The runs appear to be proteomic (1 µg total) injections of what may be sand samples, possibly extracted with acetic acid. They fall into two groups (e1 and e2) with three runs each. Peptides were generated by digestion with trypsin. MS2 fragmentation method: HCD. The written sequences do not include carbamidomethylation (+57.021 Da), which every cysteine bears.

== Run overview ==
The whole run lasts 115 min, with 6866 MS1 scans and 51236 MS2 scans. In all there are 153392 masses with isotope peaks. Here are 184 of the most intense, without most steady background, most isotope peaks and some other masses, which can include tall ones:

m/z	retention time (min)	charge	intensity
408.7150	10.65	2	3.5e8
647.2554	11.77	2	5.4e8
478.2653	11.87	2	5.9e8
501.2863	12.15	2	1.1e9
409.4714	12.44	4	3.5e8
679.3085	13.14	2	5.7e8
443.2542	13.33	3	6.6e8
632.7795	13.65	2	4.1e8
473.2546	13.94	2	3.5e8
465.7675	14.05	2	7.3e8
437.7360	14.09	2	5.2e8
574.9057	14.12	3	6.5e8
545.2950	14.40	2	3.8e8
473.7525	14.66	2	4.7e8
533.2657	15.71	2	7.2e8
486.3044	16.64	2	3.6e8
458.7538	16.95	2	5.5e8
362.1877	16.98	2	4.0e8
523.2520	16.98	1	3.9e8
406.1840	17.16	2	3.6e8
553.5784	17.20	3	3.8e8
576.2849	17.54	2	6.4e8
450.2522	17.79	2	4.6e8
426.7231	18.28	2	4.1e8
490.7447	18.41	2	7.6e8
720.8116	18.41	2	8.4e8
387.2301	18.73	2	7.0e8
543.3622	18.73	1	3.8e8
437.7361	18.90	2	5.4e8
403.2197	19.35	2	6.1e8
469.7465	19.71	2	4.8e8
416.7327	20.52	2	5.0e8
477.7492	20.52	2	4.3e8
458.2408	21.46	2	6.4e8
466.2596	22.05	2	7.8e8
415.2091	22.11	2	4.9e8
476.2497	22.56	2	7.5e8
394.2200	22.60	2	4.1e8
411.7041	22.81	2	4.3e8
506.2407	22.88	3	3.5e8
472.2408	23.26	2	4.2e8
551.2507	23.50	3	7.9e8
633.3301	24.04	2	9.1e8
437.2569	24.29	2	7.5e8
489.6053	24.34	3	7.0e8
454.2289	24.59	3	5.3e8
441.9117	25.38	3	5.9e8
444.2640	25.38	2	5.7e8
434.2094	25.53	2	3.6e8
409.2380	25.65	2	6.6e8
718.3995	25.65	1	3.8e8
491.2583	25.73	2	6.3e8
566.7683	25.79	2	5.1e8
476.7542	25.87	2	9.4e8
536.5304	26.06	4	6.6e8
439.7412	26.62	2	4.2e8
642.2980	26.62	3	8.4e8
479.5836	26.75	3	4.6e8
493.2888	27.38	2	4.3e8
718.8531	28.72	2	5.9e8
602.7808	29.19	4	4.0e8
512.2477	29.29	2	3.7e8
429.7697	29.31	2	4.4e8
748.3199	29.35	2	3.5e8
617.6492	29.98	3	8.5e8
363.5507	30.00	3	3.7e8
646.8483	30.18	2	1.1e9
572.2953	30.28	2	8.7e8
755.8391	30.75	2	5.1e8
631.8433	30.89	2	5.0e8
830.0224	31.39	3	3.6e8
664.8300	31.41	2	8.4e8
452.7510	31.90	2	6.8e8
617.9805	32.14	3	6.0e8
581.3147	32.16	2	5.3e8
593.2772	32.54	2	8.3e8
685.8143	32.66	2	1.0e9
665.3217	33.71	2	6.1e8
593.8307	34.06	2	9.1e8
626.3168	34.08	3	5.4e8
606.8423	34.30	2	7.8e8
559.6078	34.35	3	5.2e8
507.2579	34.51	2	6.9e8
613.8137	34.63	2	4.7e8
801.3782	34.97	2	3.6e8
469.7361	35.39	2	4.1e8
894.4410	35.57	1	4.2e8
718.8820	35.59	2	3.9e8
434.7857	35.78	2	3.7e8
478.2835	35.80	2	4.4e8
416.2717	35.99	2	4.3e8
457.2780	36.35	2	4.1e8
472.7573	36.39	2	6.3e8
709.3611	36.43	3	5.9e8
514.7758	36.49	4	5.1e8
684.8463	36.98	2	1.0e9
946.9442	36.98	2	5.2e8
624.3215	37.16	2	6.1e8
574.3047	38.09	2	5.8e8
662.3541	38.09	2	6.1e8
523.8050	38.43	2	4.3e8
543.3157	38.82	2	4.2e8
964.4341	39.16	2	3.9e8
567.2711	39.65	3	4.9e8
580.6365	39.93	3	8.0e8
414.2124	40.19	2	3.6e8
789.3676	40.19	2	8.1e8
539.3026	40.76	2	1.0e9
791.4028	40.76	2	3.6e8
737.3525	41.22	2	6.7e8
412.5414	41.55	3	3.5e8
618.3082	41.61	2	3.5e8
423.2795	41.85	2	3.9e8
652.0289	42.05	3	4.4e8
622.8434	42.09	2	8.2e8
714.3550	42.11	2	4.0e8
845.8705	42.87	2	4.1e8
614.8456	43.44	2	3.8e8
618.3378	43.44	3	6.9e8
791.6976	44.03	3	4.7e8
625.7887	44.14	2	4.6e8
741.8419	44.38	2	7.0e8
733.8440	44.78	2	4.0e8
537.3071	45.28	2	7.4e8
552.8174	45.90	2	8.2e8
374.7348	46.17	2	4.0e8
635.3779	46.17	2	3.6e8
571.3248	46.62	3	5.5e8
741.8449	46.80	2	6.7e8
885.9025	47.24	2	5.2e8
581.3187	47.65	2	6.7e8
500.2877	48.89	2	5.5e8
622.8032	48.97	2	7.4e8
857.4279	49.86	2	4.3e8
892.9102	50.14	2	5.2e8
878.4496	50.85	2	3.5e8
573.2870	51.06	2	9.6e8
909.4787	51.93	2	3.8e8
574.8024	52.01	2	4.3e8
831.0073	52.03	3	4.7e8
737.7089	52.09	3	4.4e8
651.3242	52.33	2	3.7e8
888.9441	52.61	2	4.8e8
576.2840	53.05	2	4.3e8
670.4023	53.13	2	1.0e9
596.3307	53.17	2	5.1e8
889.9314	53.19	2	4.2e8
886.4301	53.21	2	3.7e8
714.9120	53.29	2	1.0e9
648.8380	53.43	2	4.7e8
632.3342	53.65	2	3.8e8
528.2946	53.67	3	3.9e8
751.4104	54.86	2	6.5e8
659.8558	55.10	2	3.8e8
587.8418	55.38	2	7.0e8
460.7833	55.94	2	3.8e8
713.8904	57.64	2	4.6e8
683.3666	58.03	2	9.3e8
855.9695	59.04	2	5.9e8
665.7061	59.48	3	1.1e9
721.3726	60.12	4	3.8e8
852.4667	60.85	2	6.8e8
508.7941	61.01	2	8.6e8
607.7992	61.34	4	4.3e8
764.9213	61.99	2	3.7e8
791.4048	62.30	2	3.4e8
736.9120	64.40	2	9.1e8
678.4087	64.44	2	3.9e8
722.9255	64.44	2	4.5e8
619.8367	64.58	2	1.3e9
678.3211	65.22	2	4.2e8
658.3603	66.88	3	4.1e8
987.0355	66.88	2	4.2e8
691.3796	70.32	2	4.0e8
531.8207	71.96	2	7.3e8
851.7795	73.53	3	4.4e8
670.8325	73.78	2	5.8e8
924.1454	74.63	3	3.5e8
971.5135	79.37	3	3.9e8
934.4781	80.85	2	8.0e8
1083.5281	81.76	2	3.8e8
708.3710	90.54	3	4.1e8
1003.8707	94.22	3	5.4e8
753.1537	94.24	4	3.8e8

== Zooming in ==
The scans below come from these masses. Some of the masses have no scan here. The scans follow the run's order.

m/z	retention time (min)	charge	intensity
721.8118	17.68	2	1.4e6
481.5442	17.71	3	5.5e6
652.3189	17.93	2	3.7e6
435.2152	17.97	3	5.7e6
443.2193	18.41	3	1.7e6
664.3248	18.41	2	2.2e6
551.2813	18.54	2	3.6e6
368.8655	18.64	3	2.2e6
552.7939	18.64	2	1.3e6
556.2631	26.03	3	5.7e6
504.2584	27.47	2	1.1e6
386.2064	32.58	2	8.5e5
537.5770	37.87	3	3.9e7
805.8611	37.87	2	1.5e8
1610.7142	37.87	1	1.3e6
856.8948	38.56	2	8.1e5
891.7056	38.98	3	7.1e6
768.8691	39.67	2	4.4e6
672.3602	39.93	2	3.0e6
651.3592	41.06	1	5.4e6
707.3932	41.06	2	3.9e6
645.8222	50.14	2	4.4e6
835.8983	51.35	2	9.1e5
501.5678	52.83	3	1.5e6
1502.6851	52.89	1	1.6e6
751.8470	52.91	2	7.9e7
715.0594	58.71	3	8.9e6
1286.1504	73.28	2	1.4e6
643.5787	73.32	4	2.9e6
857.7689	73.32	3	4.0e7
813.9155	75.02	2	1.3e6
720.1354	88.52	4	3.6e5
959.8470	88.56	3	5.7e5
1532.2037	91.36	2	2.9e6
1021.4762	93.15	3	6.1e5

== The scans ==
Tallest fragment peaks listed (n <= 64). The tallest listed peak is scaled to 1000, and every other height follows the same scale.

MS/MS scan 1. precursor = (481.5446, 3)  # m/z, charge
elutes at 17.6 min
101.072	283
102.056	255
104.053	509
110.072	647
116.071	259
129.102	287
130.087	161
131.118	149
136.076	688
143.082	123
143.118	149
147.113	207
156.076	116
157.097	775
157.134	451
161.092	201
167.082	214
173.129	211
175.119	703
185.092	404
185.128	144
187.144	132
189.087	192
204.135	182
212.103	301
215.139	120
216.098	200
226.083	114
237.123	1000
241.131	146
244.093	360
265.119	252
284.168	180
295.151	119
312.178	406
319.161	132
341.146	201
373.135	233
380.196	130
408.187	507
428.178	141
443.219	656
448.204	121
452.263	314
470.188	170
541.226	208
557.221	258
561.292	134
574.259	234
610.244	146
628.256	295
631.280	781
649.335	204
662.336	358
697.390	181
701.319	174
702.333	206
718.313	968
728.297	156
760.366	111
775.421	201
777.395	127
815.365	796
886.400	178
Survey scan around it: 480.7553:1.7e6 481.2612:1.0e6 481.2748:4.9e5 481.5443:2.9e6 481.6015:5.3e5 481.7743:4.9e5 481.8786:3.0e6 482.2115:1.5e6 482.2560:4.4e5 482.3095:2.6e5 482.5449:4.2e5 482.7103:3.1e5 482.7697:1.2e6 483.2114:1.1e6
Ions assigned: y1 (175.119); y2 (312.178); y3 (443.219); y4 (574.259); y5 (631.280); y6 (718.313); y7 (815.365); y7^2 (408.187); y8 (886.400); b2 (185.092); b4 (428.178); b5 (557.221); b6 (628.256); y2-NH3 (295.151); b2-H2O (167.082); b6-H2O (610.244); a2 (157.097); PN internal (212.103); NE-CO internal (216.098); NE-H2O internal (226.083); NE internal (244.093); PNE internal (341.146); NEE internal (373.135); PNEE internal (470.188); PNEEA internal (541.226); imm(E) (102.056); imm(M) (104.053); imm(H) (110.072)
Proposed peptide: SPNEEAPSGMMHR
Est. probability: 0.99

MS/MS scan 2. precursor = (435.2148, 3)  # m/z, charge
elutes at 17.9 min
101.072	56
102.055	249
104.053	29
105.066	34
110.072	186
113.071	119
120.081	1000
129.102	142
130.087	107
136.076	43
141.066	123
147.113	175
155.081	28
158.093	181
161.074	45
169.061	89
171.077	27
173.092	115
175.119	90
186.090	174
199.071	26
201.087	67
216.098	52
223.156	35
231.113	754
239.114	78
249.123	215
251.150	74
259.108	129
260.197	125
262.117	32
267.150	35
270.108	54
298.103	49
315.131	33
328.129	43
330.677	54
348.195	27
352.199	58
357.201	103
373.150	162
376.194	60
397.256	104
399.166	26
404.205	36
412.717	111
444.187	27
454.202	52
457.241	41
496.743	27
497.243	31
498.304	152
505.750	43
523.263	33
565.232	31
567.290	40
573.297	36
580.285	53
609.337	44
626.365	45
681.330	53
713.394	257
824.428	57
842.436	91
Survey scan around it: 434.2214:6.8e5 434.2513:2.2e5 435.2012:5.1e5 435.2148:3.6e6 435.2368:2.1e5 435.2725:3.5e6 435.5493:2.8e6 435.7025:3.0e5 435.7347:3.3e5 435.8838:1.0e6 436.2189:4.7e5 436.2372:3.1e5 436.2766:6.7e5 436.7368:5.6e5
Ions assigned: y1 (147.113); y2 (260.197); y3 (397.256); y4 (498.304); y5 (626.365); y6 (713.394); y6^2 (357.201); y7 (842.436); y8^2 (457.241); y1-H2O (129.102); y1-NH3 (130.087); y5-NH3 (609.337); y6-H2O^2 (348.195); y7-H2O (824.428); y7-H2O^2 (412.717); y9-NH3^2 (505.750); b2-H2O (259.108); b3-H2O (373.150); b4-H2O (444.187); a1 (102.055); a2 (249.123); AE-CO internal (173.092); AE internal (201.087); SQ internal (216.098); HL-CO internal (223.156); TH internal (239.114); HL internal (251.150); FN internal (262.117); NAE internal (315.131); THL internal (352.199); SQTH internal (454.202); imm(Q) (101.072); imm(H) (110.072); imm(F) (120.081)
Proposed peptide: EFNAESQTHLK
Est. probability: 0.99
Likely also present: GMTGFGSGR (2+, m/z 435.20): y1 (175.119); y4 (376.194); y5 (523.263); y6 (580.285); y7 (681.330)

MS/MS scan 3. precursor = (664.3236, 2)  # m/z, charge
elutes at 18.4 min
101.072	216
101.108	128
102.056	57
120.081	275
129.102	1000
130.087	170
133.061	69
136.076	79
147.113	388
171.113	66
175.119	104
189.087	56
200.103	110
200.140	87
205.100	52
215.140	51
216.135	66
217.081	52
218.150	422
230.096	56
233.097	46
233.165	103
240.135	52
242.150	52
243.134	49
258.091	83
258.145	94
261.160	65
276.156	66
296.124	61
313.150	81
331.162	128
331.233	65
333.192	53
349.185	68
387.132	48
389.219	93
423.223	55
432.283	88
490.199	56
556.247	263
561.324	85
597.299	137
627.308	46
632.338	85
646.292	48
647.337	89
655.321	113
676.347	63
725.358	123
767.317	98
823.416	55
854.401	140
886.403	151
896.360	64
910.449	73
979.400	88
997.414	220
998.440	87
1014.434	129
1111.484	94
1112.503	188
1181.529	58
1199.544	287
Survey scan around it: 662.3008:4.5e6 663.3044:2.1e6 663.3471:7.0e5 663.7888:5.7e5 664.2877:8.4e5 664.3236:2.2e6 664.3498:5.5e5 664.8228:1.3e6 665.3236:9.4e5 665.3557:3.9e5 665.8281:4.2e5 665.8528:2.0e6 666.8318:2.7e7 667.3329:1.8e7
Ions assigned: y1 (147.113); y2 (218.150); y3 (331.233); y4 (432.283); y5 (561.324); y6 (676.347); y7 (823.416); y8 (910.449); y10 (1112.503); y11 (1199.544); b2 (216.135); b3 (331.162); b7 (767.317); b8 (896.360); b9 (997.414); b11 (1181.529); y1-H2O (129.102); y1-NH3 (130.087); y2-H2O (200.140); b3-H2O (313.150); b9-H2O (979.400); b9-H2O^2 (490.199); a1 (101.108); p-H2O^2 (655.321); TI internal (215.140); imm(E) (102.056); imm(F) (120.081)
Proposed peptide: KSDSSFDETIAK
Est. probability: 0.99

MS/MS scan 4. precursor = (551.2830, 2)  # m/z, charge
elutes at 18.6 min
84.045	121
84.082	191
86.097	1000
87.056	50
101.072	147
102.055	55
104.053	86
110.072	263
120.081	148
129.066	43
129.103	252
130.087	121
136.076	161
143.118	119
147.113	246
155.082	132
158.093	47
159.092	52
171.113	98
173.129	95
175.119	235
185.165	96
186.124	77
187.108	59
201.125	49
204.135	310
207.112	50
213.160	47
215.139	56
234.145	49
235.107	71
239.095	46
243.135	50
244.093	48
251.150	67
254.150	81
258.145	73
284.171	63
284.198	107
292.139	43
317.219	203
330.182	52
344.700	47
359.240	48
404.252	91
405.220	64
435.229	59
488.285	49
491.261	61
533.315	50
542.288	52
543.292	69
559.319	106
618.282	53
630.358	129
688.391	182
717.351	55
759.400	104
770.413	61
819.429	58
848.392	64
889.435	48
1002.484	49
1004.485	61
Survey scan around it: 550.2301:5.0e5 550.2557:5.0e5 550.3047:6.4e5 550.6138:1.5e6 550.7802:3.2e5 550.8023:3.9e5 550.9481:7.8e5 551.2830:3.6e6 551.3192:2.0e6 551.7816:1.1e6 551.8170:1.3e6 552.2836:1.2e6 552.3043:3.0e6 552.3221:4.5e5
Ions assigned: y1 (175.119); y3 (359.240); y4 (488.285); y5 (559.319); y6 (630.358); y7 (759.400); y9 (1002.484); y1-NH3 (158.093); y8-H2O^2 (435.229); a2 (187.108); imm(E-H2O) (84.045); imm(L/I) (86.097); imm(Q) (101.072); imm(E) (102.055)
Proposed peptide: VDQEAAELAR
Est. probability: 0.99

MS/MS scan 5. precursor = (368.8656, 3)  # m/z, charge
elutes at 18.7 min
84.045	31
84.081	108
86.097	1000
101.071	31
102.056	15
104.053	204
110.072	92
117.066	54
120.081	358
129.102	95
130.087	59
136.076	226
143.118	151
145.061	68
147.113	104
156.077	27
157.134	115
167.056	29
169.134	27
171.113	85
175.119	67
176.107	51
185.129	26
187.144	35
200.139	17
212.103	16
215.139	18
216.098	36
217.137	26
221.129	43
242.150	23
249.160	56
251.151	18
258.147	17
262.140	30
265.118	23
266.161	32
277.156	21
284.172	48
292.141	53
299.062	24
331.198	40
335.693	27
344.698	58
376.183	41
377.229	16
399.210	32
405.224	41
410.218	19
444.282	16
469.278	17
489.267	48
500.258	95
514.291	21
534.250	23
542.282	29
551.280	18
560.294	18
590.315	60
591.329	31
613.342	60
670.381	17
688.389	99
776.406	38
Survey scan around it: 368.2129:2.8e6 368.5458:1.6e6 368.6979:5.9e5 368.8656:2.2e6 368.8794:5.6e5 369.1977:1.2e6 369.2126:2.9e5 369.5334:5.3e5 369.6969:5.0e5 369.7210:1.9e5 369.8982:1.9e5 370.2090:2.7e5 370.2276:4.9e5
Ions assigned: y1 (175.119); y3 (399.210); y4 (500.258); y5 (613.342); y6 (776.406); b2 (145.061); b3 (216.098); a2 (117.066); GAL internal (242.150); imm(L/I) (86.097); imm(H) (110.072); imm(Y) (136.076)
Proposed peptide: SGALYLTSHR
Est. probability: 0.99

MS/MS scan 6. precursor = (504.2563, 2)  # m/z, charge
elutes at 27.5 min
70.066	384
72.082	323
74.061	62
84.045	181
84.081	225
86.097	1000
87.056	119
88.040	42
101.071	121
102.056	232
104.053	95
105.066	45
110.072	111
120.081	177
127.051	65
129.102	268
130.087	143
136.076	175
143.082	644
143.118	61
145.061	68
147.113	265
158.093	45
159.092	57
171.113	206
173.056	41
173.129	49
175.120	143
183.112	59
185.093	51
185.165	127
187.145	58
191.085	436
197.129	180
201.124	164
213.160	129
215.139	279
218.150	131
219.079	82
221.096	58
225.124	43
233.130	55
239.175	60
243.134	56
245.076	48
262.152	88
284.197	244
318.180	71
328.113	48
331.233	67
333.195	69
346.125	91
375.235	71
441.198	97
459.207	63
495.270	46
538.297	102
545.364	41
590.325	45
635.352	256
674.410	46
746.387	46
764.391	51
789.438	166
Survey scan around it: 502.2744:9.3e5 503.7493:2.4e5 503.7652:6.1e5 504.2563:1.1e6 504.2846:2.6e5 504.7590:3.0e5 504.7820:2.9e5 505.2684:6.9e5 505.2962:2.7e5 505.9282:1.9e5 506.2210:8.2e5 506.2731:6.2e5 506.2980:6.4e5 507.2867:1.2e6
Ions assigned: y1 (147.113); y2 (218.150); y3 (331.233); y5 (545.364); y6 (674.410); y7 (789.438); b2 (219.079); y1-H2O (129.102); y1-NH3 (130.087); y2-NH3 (201.124); a2 (191.085); DET-H2O internal (328.113); DET internal (346.125); DETL internal (459.207); imm(T) (74.061); imm(E-H2O) (84.045); imm(K-NH3) (84.081); imm(L/I) (86.097); imm(D) (88.040); imm(E) (102.056); imm(M) (104.053)
Proposed peptide: SMDETLIAK
Est. probability: 0.90

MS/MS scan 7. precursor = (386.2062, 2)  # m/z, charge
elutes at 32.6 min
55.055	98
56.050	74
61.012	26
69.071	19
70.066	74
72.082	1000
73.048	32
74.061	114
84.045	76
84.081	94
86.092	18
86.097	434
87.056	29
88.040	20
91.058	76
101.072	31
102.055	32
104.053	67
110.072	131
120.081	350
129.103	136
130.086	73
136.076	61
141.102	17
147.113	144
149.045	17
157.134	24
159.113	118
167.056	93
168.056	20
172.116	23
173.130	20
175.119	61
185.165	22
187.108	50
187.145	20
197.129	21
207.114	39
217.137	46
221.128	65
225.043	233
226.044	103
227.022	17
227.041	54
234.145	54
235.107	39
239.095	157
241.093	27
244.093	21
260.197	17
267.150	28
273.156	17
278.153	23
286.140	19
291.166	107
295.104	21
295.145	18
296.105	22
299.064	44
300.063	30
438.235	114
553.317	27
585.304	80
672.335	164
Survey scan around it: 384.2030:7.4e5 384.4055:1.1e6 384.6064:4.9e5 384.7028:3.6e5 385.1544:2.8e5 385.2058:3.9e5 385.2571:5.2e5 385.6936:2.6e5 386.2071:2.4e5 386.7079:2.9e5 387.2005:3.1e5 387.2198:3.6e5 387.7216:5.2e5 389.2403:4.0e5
Ions assigned: y1 (147.113); y2 (234.145); y3 (291.166); y4 (438.235); y5 (585.304); y6 (672.335); b2 (187.108); y1-H2O (129.103); y1-NH3 (130.086); y3-H2O (273.156); a2 (159.113); SF-CO internal (207.114); SF internal (235.107); FF-CO internal (267.150); FF internal (295.145); imm(V) (72.082); imm(K-NH3) (84.081); imm(F) (120.081)
Proposed peptide: VSFFGSK
Est. probability: 0.99

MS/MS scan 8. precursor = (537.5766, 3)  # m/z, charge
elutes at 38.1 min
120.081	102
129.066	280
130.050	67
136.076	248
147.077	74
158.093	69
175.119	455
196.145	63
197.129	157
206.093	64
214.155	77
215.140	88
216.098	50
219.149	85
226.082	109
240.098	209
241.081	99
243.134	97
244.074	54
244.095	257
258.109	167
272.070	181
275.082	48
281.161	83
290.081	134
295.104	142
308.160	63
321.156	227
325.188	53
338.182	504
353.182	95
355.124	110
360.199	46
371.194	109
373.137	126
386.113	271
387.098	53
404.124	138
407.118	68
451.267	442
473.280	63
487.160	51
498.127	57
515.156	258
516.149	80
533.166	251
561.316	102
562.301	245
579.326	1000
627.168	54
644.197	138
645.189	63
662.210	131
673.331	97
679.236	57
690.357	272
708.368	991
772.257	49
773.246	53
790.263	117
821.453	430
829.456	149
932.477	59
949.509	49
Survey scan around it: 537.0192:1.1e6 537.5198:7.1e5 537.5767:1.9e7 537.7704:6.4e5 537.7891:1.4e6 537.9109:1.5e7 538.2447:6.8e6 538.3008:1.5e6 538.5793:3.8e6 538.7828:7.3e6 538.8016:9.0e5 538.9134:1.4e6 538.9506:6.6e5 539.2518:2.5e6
Ions assigned: y1 (175.119); y2 (338.182); y3 (451.267); y4 (579.326); y5 (708.368); y6 (821.453); y7 (949.509); b2 (290.081); b3 (404.124); b4 (533.166); b5 (662.210); b6 (790.263); y1-NH3 (158.093); y2-NH3 (321.156); y4-H2O (561.316); y4-NH3 (562.301); y5-H2O (690.357); y7-NH3 (932.477); b2-H2O (272.070); b3-H2O (386.113); b3-NH3 (387.098); b4-H2O (515.156); b5-H2O (644.197); b5-NH3 (645.189); b6-H2O (772.257); b6-NH3 (773.246); LE-CO internal (215.140); NE-CO internal (216.098); NE-H2O internal (226.082); EQ-H2O internal (240.098); LE internal (243.134); NE internal (244.095); EQ internal (258.109); CN internal (275.082); EQL-H2O internal (353.182); NEE-H2O internal (355.124); EQL internal (371.194); NEE internal (373.137); imm(Y) (136.076)
Proposed peptide: ECNEEQLEQIYR
Est. probability: 0.99

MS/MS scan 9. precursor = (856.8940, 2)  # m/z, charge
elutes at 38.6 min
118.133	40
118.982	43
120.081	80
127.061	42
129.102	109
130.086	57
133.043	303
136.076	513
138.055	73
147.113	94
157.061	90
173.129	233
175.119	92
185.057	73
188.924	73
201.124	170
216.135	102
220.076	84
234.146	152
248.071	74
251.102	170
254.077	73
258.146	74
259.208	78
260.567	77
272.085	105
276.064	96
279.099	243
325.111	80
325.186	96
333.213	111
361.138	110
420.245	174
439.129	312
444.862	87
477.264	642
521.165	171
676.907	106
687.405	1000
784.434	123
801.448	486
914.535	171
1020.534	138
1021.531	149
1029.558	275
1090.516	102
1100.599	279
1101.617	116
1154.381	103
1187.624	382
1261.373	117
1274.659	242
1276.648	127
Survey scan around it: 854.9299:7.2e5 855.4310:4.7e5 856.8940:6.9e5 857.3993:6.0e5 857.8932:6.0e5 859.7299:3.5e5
Ions assigned: y1 (147.113); y2 (234.146); y3 (333.213); y4 (420.245); y5 (477.264); y7 (687.405); y8 (801.448); y9 (914.535); y10 (1029.558); y11 (1100.599); y12 (1187.624); y13 (1274.659); b2 (279.099); b3 (439.129); y1-H2O (129.102); y1-NH3 (130.086); y2-H2O (216.135); a2 (251.102); CS-CO internal (220.076); CS internal (248.071); IGS internal (258.146); DC internal (276.064); INP internal (325.186); SSAD internal (361.138); imm(C(cam)) (133.043); imm(Y) (136.076)
Proposed peptide: YDCSSADINPIGSVSK
Est. probability: 0.99

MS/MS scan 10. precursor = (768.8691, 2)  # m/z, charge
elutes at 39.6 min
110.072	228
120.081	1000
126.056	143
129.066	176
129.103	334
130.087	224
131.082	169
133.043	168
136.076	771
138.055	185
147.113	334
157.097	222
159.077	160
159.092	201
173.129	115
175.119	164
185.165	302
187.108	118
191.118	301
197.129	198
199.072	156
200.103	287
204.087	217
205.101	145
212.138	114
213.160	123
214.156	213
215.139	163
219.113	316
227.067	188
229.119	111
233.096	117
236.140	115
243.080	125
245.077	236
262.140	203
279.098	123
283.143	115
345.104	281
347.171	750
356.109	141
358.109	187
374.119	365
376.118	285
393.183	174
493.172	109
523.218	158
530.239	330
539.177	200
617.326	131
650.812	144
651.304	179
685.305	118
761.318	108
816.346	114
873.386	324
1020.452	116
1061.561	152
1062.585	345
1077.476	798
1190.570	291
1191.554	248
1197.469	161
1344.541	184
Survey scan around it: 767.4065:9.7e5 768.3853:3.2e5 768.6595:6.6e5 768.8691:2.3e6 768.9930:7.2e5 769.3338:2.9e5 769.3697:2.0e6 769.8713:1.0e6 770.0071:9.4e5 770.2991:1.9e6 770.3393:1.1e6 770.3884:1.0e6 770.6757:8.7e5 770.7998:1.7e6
Ions assigned: y1 (147.113); y2 (262.140); y3 (393.183); y4 (530.239); y7 (873.386); y8 (1020.452); y9 (1077.476); y10 (1190.570); b2 (219.113); b3 (347.171); y1-H2O (129.103); y1-NH3 (130.087); y11-H2O^2 (650.812); y11-NH3^2 (651.304); a2 (191.118); imm(H) (110.072); imm(F) (120.081)
Proposed peptide: FAQIGFSQQHMDK
Est. probability: 0.99

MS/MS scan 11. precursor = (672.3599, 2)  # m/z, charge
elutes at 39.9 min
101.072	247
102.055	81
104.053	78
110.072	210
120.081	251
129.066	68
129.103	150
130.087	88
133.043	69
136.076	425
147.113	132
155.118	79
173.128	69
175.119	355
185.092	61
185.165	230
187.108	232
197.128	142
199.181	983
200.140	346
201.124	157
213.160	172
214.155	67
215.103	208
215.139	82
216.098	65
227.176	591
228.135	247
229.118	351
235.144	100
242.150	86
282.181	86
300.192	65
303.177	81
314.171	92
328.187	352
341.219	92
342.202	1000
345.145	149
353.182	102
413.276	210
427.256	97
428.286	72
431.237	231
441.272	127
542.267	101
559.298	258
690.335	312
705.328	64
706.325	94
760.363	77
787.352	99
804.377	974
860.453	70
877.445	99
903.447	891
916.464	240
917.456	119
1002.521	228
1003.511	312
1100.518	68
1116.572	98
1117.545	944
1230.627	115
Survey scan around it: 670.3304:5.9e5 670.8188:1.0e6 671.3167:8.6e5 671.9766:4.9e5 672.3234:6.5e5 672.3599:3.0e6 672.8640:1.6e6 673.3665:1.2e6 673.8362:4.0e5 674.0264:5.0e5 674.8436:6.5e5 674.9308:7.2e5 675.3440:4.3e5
Ions assigned: y1 (175.119); y2 (303.177); y4 (431.237); y5 (559.298); y6 (690.335); y7 (804.377); y8 (903.447); y9 (1002.521); y10 (1117.545); y11 (1230.627); b2 (227.176); b3 (342.202); b4 (441.272); y5-NH3 (542.267); y7-NH3 (787.352); y10-NH3 (1100.518); a2 (199.181); a4 (413.276); GA internal (129.066); DV-CO internal (187.108); LD-CO internal (201.124); DV internal (215.103); LD internal (229.118); DVV internal (314.171); LDV internal (328.187); LDVV internal (427.256); imm(Q) (101.072); imm(M) (104.053)
Proposed peptide: ILDVVNMQGAQR
Est. probability: 0.99

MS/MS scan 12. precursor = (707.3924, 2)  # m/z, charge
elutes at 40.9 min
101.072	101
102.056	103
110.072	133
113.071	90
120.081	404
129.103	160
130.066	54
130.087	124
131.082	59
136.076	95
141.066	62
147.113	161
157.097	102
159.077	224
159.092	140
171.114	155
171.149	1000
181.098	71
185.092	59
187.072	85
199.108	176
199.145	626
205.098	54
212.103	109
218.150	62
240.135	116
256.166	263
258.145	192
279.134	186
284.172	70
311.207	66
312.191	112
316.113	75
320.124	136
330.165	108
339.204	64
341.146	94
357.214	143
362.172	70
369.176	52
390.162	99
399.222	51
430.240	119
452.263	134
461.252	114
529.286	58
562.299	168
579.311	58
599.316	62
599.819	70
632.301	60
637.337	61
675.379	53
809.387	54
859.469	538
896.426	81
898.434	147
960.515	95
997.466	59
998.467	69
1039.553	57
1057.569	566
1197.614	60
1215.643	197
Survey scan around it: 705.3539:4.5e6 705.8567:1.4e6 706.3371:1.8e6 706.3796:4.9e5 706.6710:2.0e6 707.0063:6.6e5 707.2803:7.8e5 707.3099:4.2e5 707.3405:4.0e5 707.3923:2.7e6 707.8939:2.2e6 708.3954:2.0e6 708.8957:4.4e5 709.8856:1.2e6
Ions assigned: y1 (147.113); y3 (461.252); y4 (562.299); y5 (675.379); y7 (859.469); y7^2 (430.240); y8 (960.515); y9 (1057.569); y9^2 (529.286); y11 (1215.643); b2 (199.145); b3 (256.166); b4 (357.214); y1-H2O (129.103); y1-NH3 (130.087); y2-NH3 (258.145); y9-H2O (1039.553); y11-H2O^2 (599.316); b4-H2O (339.204); a2 (171.149); GT-CO internal (131.082); GT-H2O internal (141.066); VG internal (157.097); GT internal (159.077); TP-CO internal (171.114); TP-H2O internal (181.098); PS internal (185.092); TP internal (199.108); TPSL internal (399.222); imm(Q) (101.072); imm(W) (159.092); y11-H2O^2 isotope (599.819)
Proposed peptide: VVGTPTPSLTWQK
Est. probability: 0.99

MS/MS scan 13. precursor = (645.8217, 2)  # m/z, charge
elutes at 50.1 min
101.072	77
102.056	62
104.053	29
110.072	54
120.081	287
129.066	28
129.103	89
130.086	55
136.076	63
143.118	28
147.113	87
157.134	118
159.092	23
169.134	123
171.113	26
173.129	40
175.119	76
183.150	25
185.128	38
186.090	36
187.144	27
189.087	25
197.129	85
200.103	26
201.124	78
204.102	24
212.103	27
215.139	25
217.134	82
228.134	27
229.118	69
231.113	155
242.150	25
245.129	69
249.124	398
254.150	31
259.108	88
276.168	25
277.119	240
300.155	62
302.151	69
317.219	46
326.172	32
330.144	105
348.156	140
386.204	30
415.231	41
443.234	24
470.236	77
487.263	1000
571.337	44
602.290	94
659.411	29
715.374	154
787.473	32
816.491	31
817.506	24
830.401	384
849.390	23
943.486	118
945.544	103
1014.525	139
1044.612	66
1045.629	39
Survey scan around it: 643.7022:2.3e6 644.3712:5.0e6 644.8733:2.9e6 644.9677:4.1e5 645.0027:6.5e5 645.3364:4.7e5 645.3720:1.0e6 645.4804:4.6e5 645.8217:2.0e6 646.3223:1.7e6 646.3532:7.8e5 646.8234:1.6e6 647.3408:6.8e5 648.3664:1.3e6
Ions assigned: y1 (175.119); y2 (276.168); y4 (487.263); y5 (602.290); y6 (715.374); y7 (830.401); y8 (943.486); y9 (1014.525); b2 (277.119); b3 (348.156); y4-NH3 (470.236); b2-H2O (259.108); b3-H2O (330.144); b4-H2O (443.234); a1 (102.056); a2 (249.124); AI-CO internal (157.134); AI internal (185.128); ID-CO internal (201.124); PN internal (212.103); ID internal (229.118); AID internal (300.155); LDP internal (326.172); imm(F) (120.081)
Proposed peptide: EFAIDLDPNTR
Est. probability: 0.99

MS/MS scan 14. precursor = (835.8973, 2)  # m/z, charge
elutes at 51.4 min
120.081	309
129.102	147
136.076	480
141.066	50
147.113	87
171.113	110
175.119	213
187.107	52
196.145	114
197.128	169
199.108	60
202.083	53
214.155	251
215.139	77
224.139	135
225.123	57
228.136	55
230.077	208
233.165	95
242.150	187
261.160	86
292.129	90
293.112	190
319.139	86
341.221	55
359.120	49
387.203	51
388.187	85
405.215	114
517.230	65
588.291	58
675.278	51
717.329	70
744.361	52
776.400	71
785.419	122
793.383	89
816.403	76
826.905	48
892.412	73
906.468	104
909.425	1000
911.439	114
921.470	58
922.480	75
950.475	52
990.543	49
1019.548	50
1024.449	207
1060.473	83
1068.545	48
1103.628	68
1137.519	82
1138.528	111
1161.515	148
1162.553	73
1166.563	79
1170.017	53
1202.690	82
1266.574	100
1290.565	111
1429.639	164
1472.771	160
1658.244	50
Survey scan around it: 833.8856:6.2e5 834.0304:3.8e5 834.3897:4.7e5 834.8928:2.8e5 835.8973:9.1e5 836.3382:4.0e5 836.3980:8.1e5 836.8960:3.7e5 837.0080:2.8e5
Ions assigned: y1 (175.119); y7 (909.425); y8 (1024.449); y9 (1137.519); y10 (1266.574); y11 (1429.639); b2 (242.150); b3 (405.215); b2-H2O (224.139); b2-NH3 (225.123); b3-H2O (387.203); b3-NH3 (388.187); b4-NH3 (517.230); b6-H2O (744.361); a2 (214.155); LN internal (228.136); YE internal (293.112); imm(Y) (136.076); y9 isotope (1138.528)
Proposed peptide: QLYELDPSLNCYR
Est. probability: 0.99
Likely also present: DNEFM(+15.99)TADNYETEDVEEFHR (3+, m/z 836.34): b2 (230.077); b3 (359.120); y4 (588.291); y5 (717.329); y6 (816.403); y8 (1060.473); y9 (1161.515); y10 (1290.565)

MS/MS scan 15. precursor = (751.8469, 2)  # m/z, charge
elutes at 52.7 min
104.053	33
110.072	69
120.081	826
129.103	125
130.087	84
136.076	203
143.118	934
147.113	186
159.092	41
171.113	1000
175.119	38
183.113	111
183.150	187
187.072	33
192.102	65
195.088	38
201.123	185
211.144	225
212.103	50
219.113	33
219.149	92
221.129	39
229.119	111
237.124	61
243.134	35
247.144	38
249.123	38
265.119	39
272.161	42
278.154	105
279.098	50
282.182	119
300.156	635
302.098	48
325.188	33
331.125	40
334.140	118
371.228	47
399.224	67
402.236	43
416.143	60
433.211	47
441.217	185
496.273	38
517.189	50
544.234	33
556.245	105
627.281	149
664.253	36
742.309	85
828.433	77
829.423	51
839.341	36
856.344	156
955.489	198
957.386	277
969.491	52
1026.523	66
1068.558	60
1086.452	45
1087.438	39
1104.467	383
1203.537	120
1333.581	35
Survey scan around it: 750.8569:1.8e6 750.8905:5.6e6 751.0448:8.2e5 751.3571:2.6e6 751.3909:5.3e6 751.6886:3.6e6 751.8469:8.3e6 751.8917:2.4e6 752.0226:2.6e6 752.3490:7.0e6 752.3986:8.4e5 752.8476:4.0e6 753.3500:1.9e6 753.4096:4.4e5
Ions assigned: y1 (147.113); y2 (278.154); y3 (441.217); y4 (556.245); y5 (627.281); y6 (742.309); y7 (856.344); y9 (1104.467); y10 (1203.537); b2 (171.113); b3 (300.156); b4 (399.224); y1-H2O (129.103); y1-NH3 (130.087); y9-H2O (1086.452); y9-NH3 (1087.438); a2 (143.118); a3 (272.161); a4 (371.228); DA internal (187.072); EV-CO internal (201.123); VF-CO internal (219.149); FT-CO internal (221.129); EV internal (229.119); LE internal (243.134); VF internal (247.144); FT internal (249.123); DY internal (279.098); DAD internal (302.098); TND internal (331.125); NDAD internal (416.143); imm(M) (104.053); imm(F) (120.081); imm(Y) (136.076)
Proposed peptide: GLEVFTNDADYMK
Est. probability: 0.99

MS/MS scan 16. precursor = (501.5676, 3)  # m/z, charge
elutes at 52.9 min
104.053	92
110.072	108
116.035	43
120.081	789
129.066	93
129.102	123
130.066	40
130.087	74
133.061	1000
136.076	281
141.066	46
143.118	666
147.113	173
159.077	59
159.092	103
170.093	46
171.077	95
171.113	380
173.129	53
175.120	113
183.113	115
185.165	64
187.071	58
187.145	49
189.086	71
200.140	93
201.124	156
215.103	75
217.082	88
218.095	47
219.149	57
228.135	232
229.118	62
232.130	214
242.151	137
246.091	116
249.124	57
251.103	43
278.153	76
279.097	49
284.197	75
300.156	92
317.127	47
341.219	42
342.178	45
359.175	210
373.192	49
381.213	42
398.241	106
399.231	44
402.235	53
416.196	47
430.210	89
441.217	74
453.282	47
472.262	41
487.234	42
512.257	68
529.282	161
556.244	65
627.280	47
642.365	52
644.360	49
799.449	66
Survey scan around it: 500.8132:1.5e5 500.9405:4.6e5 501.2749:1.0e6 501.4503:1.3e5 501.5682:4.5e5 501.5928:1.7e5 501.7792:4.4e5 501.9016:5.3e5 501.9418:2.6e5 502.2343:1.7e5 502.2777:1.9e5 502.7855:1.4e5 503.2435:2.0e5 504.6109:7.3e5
Same neutral mass as scan 15, at another charge and at about the same time. Recurring here: that scan's b2, b3, y1, y2, y3, y4 and y5.
Ions assigned: y1 (147.113); y2 (278.153); y3 (441.217); y4 (556.244); y5 (627.280); b2 (171.113); b3 (300.156); y1-H2O (129.102); y1-NH3 (130.087); b4-H2O (381.213); a2 (143.118); imm(M) (104.053); imm(F) (120.081); imm(Y) (136.076)
Proposed peptide: GLEVFTNDADYMK
Est. probability: 0.99

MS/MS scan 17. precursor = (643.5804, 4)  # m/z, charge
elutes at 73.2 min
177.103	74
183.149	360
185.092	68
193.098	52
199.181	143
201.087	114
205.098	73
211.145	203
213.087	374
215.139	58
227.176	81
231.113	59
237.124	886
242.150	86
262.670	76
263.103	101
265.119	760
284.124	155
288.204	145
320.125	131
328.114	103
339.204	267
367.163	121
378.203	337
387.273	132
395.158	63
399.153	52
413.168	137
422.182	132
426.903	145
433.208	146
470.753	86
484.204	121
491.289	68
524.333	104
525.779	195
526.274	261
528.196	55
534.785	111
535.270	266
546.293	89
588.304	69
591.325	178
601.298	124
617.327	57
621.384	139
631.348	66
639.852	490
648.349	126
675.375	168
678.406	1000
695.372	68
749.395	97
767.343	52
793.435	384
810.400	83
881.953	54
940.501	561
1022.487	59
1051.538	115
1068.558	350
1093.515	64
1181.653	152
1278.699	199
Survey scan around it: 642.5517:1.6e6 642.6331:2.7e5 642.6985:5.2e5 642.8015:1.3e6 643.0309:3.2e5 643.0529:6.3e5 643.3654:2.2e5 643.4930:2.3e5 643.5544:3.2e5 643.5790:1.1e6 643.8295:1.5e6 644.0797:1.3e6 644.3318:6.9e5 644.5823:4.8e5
Ions assigned: y2 (288.204); y3 (387.273); y4 (524.333); y4^2 (262.670); y5 (621.384); y6 (678.406); y7 (793.435); y8 (940.501); y8^2 (470.753); y9 (1068.558); y9^2 (534.785); y10 (1181.653); y10^2 (591.325); y11 (1278.699); y11^2 (639.852); y11^3 (426.903); y12^2 (675.375); b2 (265.119); b3 (378.203); b4 (491.289); b6 (695.372); b7 (810.400); b9 (1022.487); b10 (1093.515); y9-NH3 (1051.538); y9-H2O^2 (525.779); y9-NH3^2 (526.274); y11-NH3^2 (631.348); a2 (237.124); GF-CO internal (177.103); PL-CO internal (183.149); DP-CO internal (185.092); LL-CO internal (199.181); AE internal (201.087); GF internal (205.098); PL internal (211.145); DP internal (213.087); LL internal (227.176); LQ internal (242.150); FD internal (263.103); PDA internal (284.124); GFD internal (320.125); DPD internal (328.114); PLQ internal (339.204); DPDA internal (399.153); PDAE internal (413.168); LGFD internal (433.208); PDAEA internal (484.204); PLQFD internal (601.298)
Proposed peptide: TYLLGFDPDAEAPLQFDGPHVIR
Est. probability: 0.99

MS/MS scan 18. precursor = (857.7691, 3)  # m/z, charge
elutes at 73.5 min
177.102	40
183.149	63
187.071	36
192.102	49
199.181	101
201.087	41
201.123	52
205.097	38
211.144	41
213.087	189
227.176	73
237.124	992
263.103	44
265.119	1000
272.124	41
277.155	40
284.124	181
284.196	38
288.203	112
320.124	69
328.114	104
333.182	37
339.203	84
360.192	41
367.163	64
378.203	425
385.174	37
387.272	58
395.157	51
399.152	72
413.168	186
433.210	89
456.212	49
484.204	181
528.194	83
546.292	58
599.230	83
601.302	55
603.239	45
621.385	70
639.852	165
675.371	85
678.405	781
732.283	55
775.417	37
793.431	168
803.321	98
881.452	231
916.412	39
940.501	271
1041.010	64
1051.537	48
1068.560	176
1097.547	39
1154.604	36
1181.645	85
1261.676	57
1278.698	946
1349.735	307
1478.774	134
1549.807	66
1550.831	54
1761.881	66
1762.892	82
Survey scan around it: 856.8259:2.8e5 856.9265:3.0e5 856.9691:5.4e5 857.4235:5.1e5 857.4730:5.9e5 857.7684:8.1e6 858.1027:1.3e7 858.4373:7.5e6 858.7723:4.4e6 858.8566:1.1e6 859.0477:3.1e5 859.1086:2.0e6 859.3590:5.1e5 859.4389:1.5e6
The same neutral mass as scan 17, in a different charge state and at about the same time. Shared peaks include that scan's y6, y7, y8, y9, y10, y11, y11^2 and y12^2.
Ions assigned: y2 (288.203); y3 (387.272); y5 (621.385); y6 (678.405); y7 (793.431); y8 (940.501); y9 (1068.560); y10 (1181.645); y11 (1278.698); y11^2 (639.852); y12 (1349.735); y12^2 (675.371); y13 (1478.774); y14 (1549.807); y14^2 (775.417); y16 (1761.881); y16^2 (881.452); y19^2 (1041.010); y20^2 (1097.547); b2 (265.119); b3 (378.203); y9-NH3 (1051.537); y11-NH3 (1261.676); b3-H2O (360.192); a2 (237.124); GF-CO internal (177.102); PL-CO internal (183.149); DA internal (187.071); LL-CO internal (199.181); AE internal (201.087); GF internal (205.097); PL internal (211.144); DP internal (213.087); LL internal (227.176); FD internal (263.103); AEA internal (272.124); YL internal (277.155); PDA internal (284.124); LLG internal (284.196); GFD internal (320.124); DPD internal (328.114); PLQ internal (339.203); DPDA internal (399.152); PDAE internal (413.168); LGFD internal (433.210); PDAEA internal (484.204); PLQFD internal (601.302); y16 isotope (1762.892)
Proposed peptide: TYLLGFDPDAEAPLQFDGPHVIR
Est. probability: 0.99

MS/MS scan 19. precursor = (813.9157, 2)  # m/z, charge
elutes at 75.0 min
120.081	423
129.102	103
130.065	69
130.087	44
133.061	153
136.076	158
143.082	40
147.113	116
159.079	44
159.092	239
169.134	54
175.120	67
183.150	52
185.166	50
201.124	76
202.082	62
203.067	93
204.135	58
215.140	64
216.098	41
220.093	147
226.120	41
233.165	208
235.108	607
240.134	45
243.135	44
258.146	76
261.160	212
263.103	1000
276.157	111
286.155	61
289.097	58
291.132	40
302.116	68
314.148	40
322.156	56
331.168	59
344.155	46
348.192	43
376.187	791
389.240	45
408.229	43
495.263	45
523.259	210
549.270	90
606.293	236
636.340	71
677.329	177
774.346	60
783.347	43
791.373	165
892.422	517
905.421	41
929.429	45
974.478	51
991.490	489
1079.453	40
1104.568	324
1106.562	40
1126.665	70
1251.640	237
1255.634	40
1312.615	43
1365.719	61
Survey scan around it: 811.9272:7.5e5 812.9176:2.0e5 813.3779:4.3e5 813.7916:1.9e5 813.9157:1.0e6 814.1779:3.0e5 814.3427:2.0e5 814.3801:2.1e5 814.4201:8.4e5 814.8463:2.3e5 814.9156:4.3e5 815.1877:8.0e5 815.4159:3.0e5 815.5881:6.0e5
Ions assigned: y1 (147.113); y2 (276.157); y3 (389.240); y4 (549.270); y5 (606.293); y6 (677.329); y7 (791.373); y8 (892.422); y9 (991.490); y10 (1104.568); y11 (1251.640); b2 (263.103); b3 (376.187); b4 (523.259); b5 (636.340); y1-H2O (129.102); y1-NH3 (130.087); y2-H2O (258.146); y7-NH3 (774.346); a2 (235.108); a3 (348.192); a4 (495.263); VT internal (201.124); IE-CO internal (215.140); TN internal (216.098); FL-CO internal (233.165); IE internal (243.135); FL internal (261.160); AGC internal (289.097); TNAG internal (344.155); FLF internal (408.229); imm(F) (120.081)
Proposed peptide: DFLFLVTNAGCIEK
Est. probability: 0.99

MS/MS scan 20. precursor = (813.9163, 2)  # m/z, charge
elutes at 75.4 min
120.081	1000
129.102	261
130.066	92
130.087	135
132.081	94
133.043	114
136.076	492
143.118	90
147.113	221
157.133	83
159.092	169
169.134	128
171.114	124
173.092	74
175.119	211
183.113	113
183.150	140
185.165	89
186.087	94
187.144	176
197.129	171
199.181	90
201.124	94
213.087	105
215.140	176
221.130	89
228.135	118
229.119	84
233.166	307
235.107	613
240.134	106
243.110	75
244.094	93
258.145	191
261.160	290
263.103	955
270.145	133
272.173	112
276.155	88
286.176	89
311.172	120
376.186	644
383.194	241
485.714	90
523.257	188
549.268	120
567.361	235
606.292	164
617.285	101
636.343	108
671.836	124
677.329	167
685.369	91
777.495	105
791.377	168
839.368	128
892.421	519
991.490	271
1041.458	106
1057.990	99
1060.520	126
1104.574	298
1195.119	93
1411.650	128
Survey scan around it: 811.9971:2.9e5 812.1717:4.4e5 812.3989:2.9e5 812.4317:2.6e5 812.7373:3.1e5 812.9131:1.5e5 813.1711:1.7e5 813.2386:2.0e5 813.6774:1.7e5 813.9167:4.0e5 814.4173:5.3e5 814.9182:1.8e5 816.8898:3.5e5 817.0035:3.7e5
Same precursor as scan 19 and at about the same time. Shared peaks include scan 19's y2, y4, y5, y6, y7, y8, y9 and y10.
Ions assigned: y1 (147.113); y2 (276.155); y4 (549.268); y5 (606.292); y6 (677.329); y7 (791.377); y8 (892.421); y9 (991.490); y10 (1104.574); b2 (263.103); b3 (376.186); b4 (523.257); b5 (636.343); y1-H2O (129.102); y1-NH3 (130.087); y2-H2O (258.145); a2 (235.107); VT-H2O internal (183.113); NA internal (186.087); VT internal (201.124); FL-CO internal (233.166); NAG internal (243.110); FL internal (261.160); imm(F) (120.081); imm(C(cam)) (133.043)
Proposed peptide: DFLFLVTNAGCIEK
Est. probability: 0.99

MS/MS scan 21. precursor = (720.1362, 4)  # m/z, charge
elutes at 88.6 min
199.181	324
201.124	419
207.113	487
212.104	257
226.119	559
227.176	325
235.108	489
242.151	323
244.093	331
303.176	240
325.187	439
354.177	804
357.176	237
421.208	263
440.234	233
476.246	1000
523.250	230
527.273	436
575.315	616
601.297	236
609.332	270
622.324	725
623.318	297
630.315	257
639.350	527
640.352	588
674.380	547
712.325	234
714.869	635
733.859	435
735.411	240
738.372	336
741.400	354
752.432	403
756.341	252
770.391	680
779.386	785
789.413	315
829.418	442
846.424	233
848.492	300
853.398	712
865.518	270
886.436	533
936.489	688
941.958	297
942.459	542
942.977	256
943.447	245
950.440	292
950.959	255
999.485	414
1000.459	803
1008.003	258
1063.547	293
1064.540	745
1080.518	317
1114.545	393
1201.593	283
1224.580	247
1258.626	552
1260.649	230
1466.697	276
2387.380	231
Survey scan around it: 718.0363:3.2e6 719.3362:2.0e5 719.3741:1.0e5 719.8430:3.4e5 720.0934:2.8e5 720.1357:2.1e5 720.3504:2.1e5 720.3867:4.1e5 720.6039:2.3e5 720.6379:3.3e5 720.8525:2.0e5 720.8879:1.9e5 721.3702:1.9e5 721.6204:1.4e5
Ions assigned: y4 (476.246); y5 (575.315); y6 (674.380); y7 (789.413); y8 (936.489); y9 (1064.540); y10 (1201.593); y10^2 (601.297); y11 (1258.626); y13^2 (714.869); y14^2 (779.386); y16^2 (886.436); y19^2 (1063.547); b7 (639.350); b8 (752.432); b9 (865.518); y14-H2O^2 (770.391); y17-NH3^2 (941.958); b6-NH3 (523.250); b7-NH3 (622.324); b8-NH3 (735.411); b9-NH3 (848.492); IL-CO internal (199.181); AGP internal (226.119); IL internal (227.176); LQ internal (242.151); QD internal (244.093); PIN internal (325.187); LQD internal (357.176); y17-NH3^2 isotope (942.459)
Proposed peptide: SAGPINVILLQDVEGIGHQFDVVSVDR
Est. probability: 0.99
Likely also present: AYNPYFPGGIISMPQQLFDEGIEYK (4+, m/z 720.10): b2 (235.108); y6 (738.372); b6 (756.341); y7 (853.398); y8 (1000.459); b10 (1080.518)

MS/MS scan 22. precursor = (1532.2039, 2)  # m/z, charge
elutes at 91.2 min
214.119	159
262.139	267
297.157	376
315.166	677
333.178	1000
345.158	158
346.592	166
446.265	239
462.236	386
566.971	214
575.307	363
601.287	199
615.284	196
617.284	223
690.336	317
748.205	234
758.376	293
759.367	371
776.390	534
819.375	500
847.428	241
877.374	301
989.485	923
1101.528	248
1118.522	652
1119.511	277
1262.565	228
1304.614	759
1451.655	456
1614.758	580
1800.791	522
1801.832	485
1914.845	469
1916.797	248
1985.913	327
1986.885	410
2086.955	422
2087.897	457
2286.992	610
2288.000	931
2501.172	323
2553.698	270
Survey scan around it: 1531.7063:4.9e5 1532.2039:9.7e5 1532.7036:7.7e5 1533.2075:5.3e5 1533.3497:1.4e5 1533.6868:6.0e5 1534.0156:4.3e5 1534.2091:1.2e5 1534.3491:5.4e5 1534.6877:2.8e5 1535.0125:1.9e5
Ions assigned: y2 (262.139); y3 (333.178); y4 (446.265); y5 (575.307); y6 (690.336); y7 (819.375); y9 (989.485); y10 (1118.522); y11 (1304.614); y12 (1451.655); y13 (1614.758); y15 (1800.791); y16 (1914.845); y17 (1985.913); y18 (2086.955); y20 (2286.992); b3 (315.166); b4 (462.236); b7 (776.390); b8 (847.428); b3-H2O (297.157); b7-H2O (758.376); b7-NH3 (759.367); NV internal (214.119); y20 isotope (2288.000)
Proposed peptide: NSIFTNVAETANGEYFWEGLEDEIADK via the M+1 peak
Est. probability: 0.95

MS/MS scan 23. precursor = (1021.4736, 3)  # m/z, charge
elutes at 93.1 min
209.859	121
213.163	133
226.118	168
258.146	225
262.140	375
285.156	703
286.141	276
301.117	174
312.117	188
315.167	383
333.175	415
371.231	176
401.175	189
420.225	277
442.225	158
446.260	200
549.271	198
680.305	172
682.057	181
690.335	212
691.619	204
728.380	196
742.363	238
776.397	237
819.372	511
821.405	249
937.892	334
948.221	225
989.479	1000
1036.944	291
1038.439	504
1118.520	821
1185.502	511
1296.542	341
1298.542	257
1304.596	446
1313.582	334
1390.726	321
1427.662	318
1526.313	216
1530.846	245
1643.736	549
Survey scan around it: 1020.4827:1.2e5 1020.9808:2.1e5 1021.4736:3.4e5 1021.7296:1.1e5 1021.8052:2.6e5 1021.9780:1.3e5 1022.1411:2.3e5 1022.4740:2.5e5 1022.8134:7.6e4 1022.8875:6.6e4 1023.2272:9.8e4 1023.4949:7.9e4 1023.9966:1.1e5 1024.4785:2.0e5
Ions assigned: y2 (262.140); y3 (333.175); y4 (446.260); y6 (690.335); y7 (819.372); y9 (989.479); y10 (1118.520); y11 (1304.596); b3 (315.167); b7 (776.397); NVA internal (285.156)
Proposed peptide: NSIFTNVAETANGEYFWEGLEDEIADK
Est. probability: 0.90

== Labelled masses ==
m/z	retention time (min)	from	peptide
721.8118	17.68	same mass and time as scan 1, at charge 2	SPNEEAPSGMMHR
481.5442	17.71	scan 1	SPNEEAPSGMMHR
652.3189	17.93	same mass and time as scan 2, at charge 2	EFNAESQTHLK
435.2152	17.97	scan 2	EFNAESQTHLK
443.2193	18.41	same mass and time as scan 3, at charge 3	KSDSSFDETIAK
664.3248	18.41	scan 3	KSDSSFDETIAK
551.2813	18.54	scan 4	VDQEAAELAR
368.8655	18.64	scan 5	SGALYLTSHR
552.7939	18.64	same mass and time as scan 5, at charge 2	SGALYLTSHR
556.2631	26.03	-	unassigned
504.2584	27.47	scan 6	SMDETLIAK
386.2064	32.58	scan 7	VSFFGSK
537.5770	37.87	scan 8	ECNEEQLEQIYR
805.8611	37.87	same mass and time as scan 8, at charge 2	ECNEEQLEQIYR
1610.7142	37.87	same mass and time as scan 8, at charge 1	ECNEEQLEQIYR
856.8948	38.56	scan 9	YDCSSADINPIGSVSK
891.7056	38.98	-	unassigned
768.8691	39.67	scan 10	FAQIGFSQQHMDK
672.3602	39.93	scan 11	ILDVVNMQGAQR
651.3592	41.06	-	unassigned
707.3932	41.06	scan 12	VVGTPTPSLTWQK
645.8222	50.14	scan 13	EFAIDLDPNTR
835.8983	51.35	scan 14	QLYELDPSLNCYR
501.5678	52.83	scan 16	GLEVFTNDADYMK
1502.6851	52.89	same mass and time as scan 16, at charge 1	GLEVFTNDADYMK
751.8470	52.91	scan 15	GLEVFTNDADYMK
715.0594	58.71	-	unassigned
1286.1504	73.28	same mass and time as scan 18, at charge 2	TYLLGFDPDAEAPLQFDGPHVIR
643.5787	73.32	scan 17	TYLLGFDPDAEAPLQFDGPHVIR
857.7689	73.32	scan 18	TYLLGFDPDAEAPLQFDGPHVIR
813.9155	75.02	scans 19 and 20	DFLFLVTNAGCIEK
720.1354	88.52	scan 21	SAGPINVILLQDVEGIGHQFDVVSVDR
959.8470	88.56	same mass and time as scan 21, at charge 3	SAGPINVILLQDVEGIGHQFDVVSVDR
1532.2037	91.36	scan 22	NSIFTNVAETANGEYFWEGLEDEIADK via the M+1 peak
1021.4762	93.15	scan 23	NSIFTNVAETANGEYFWEGLEDEIADK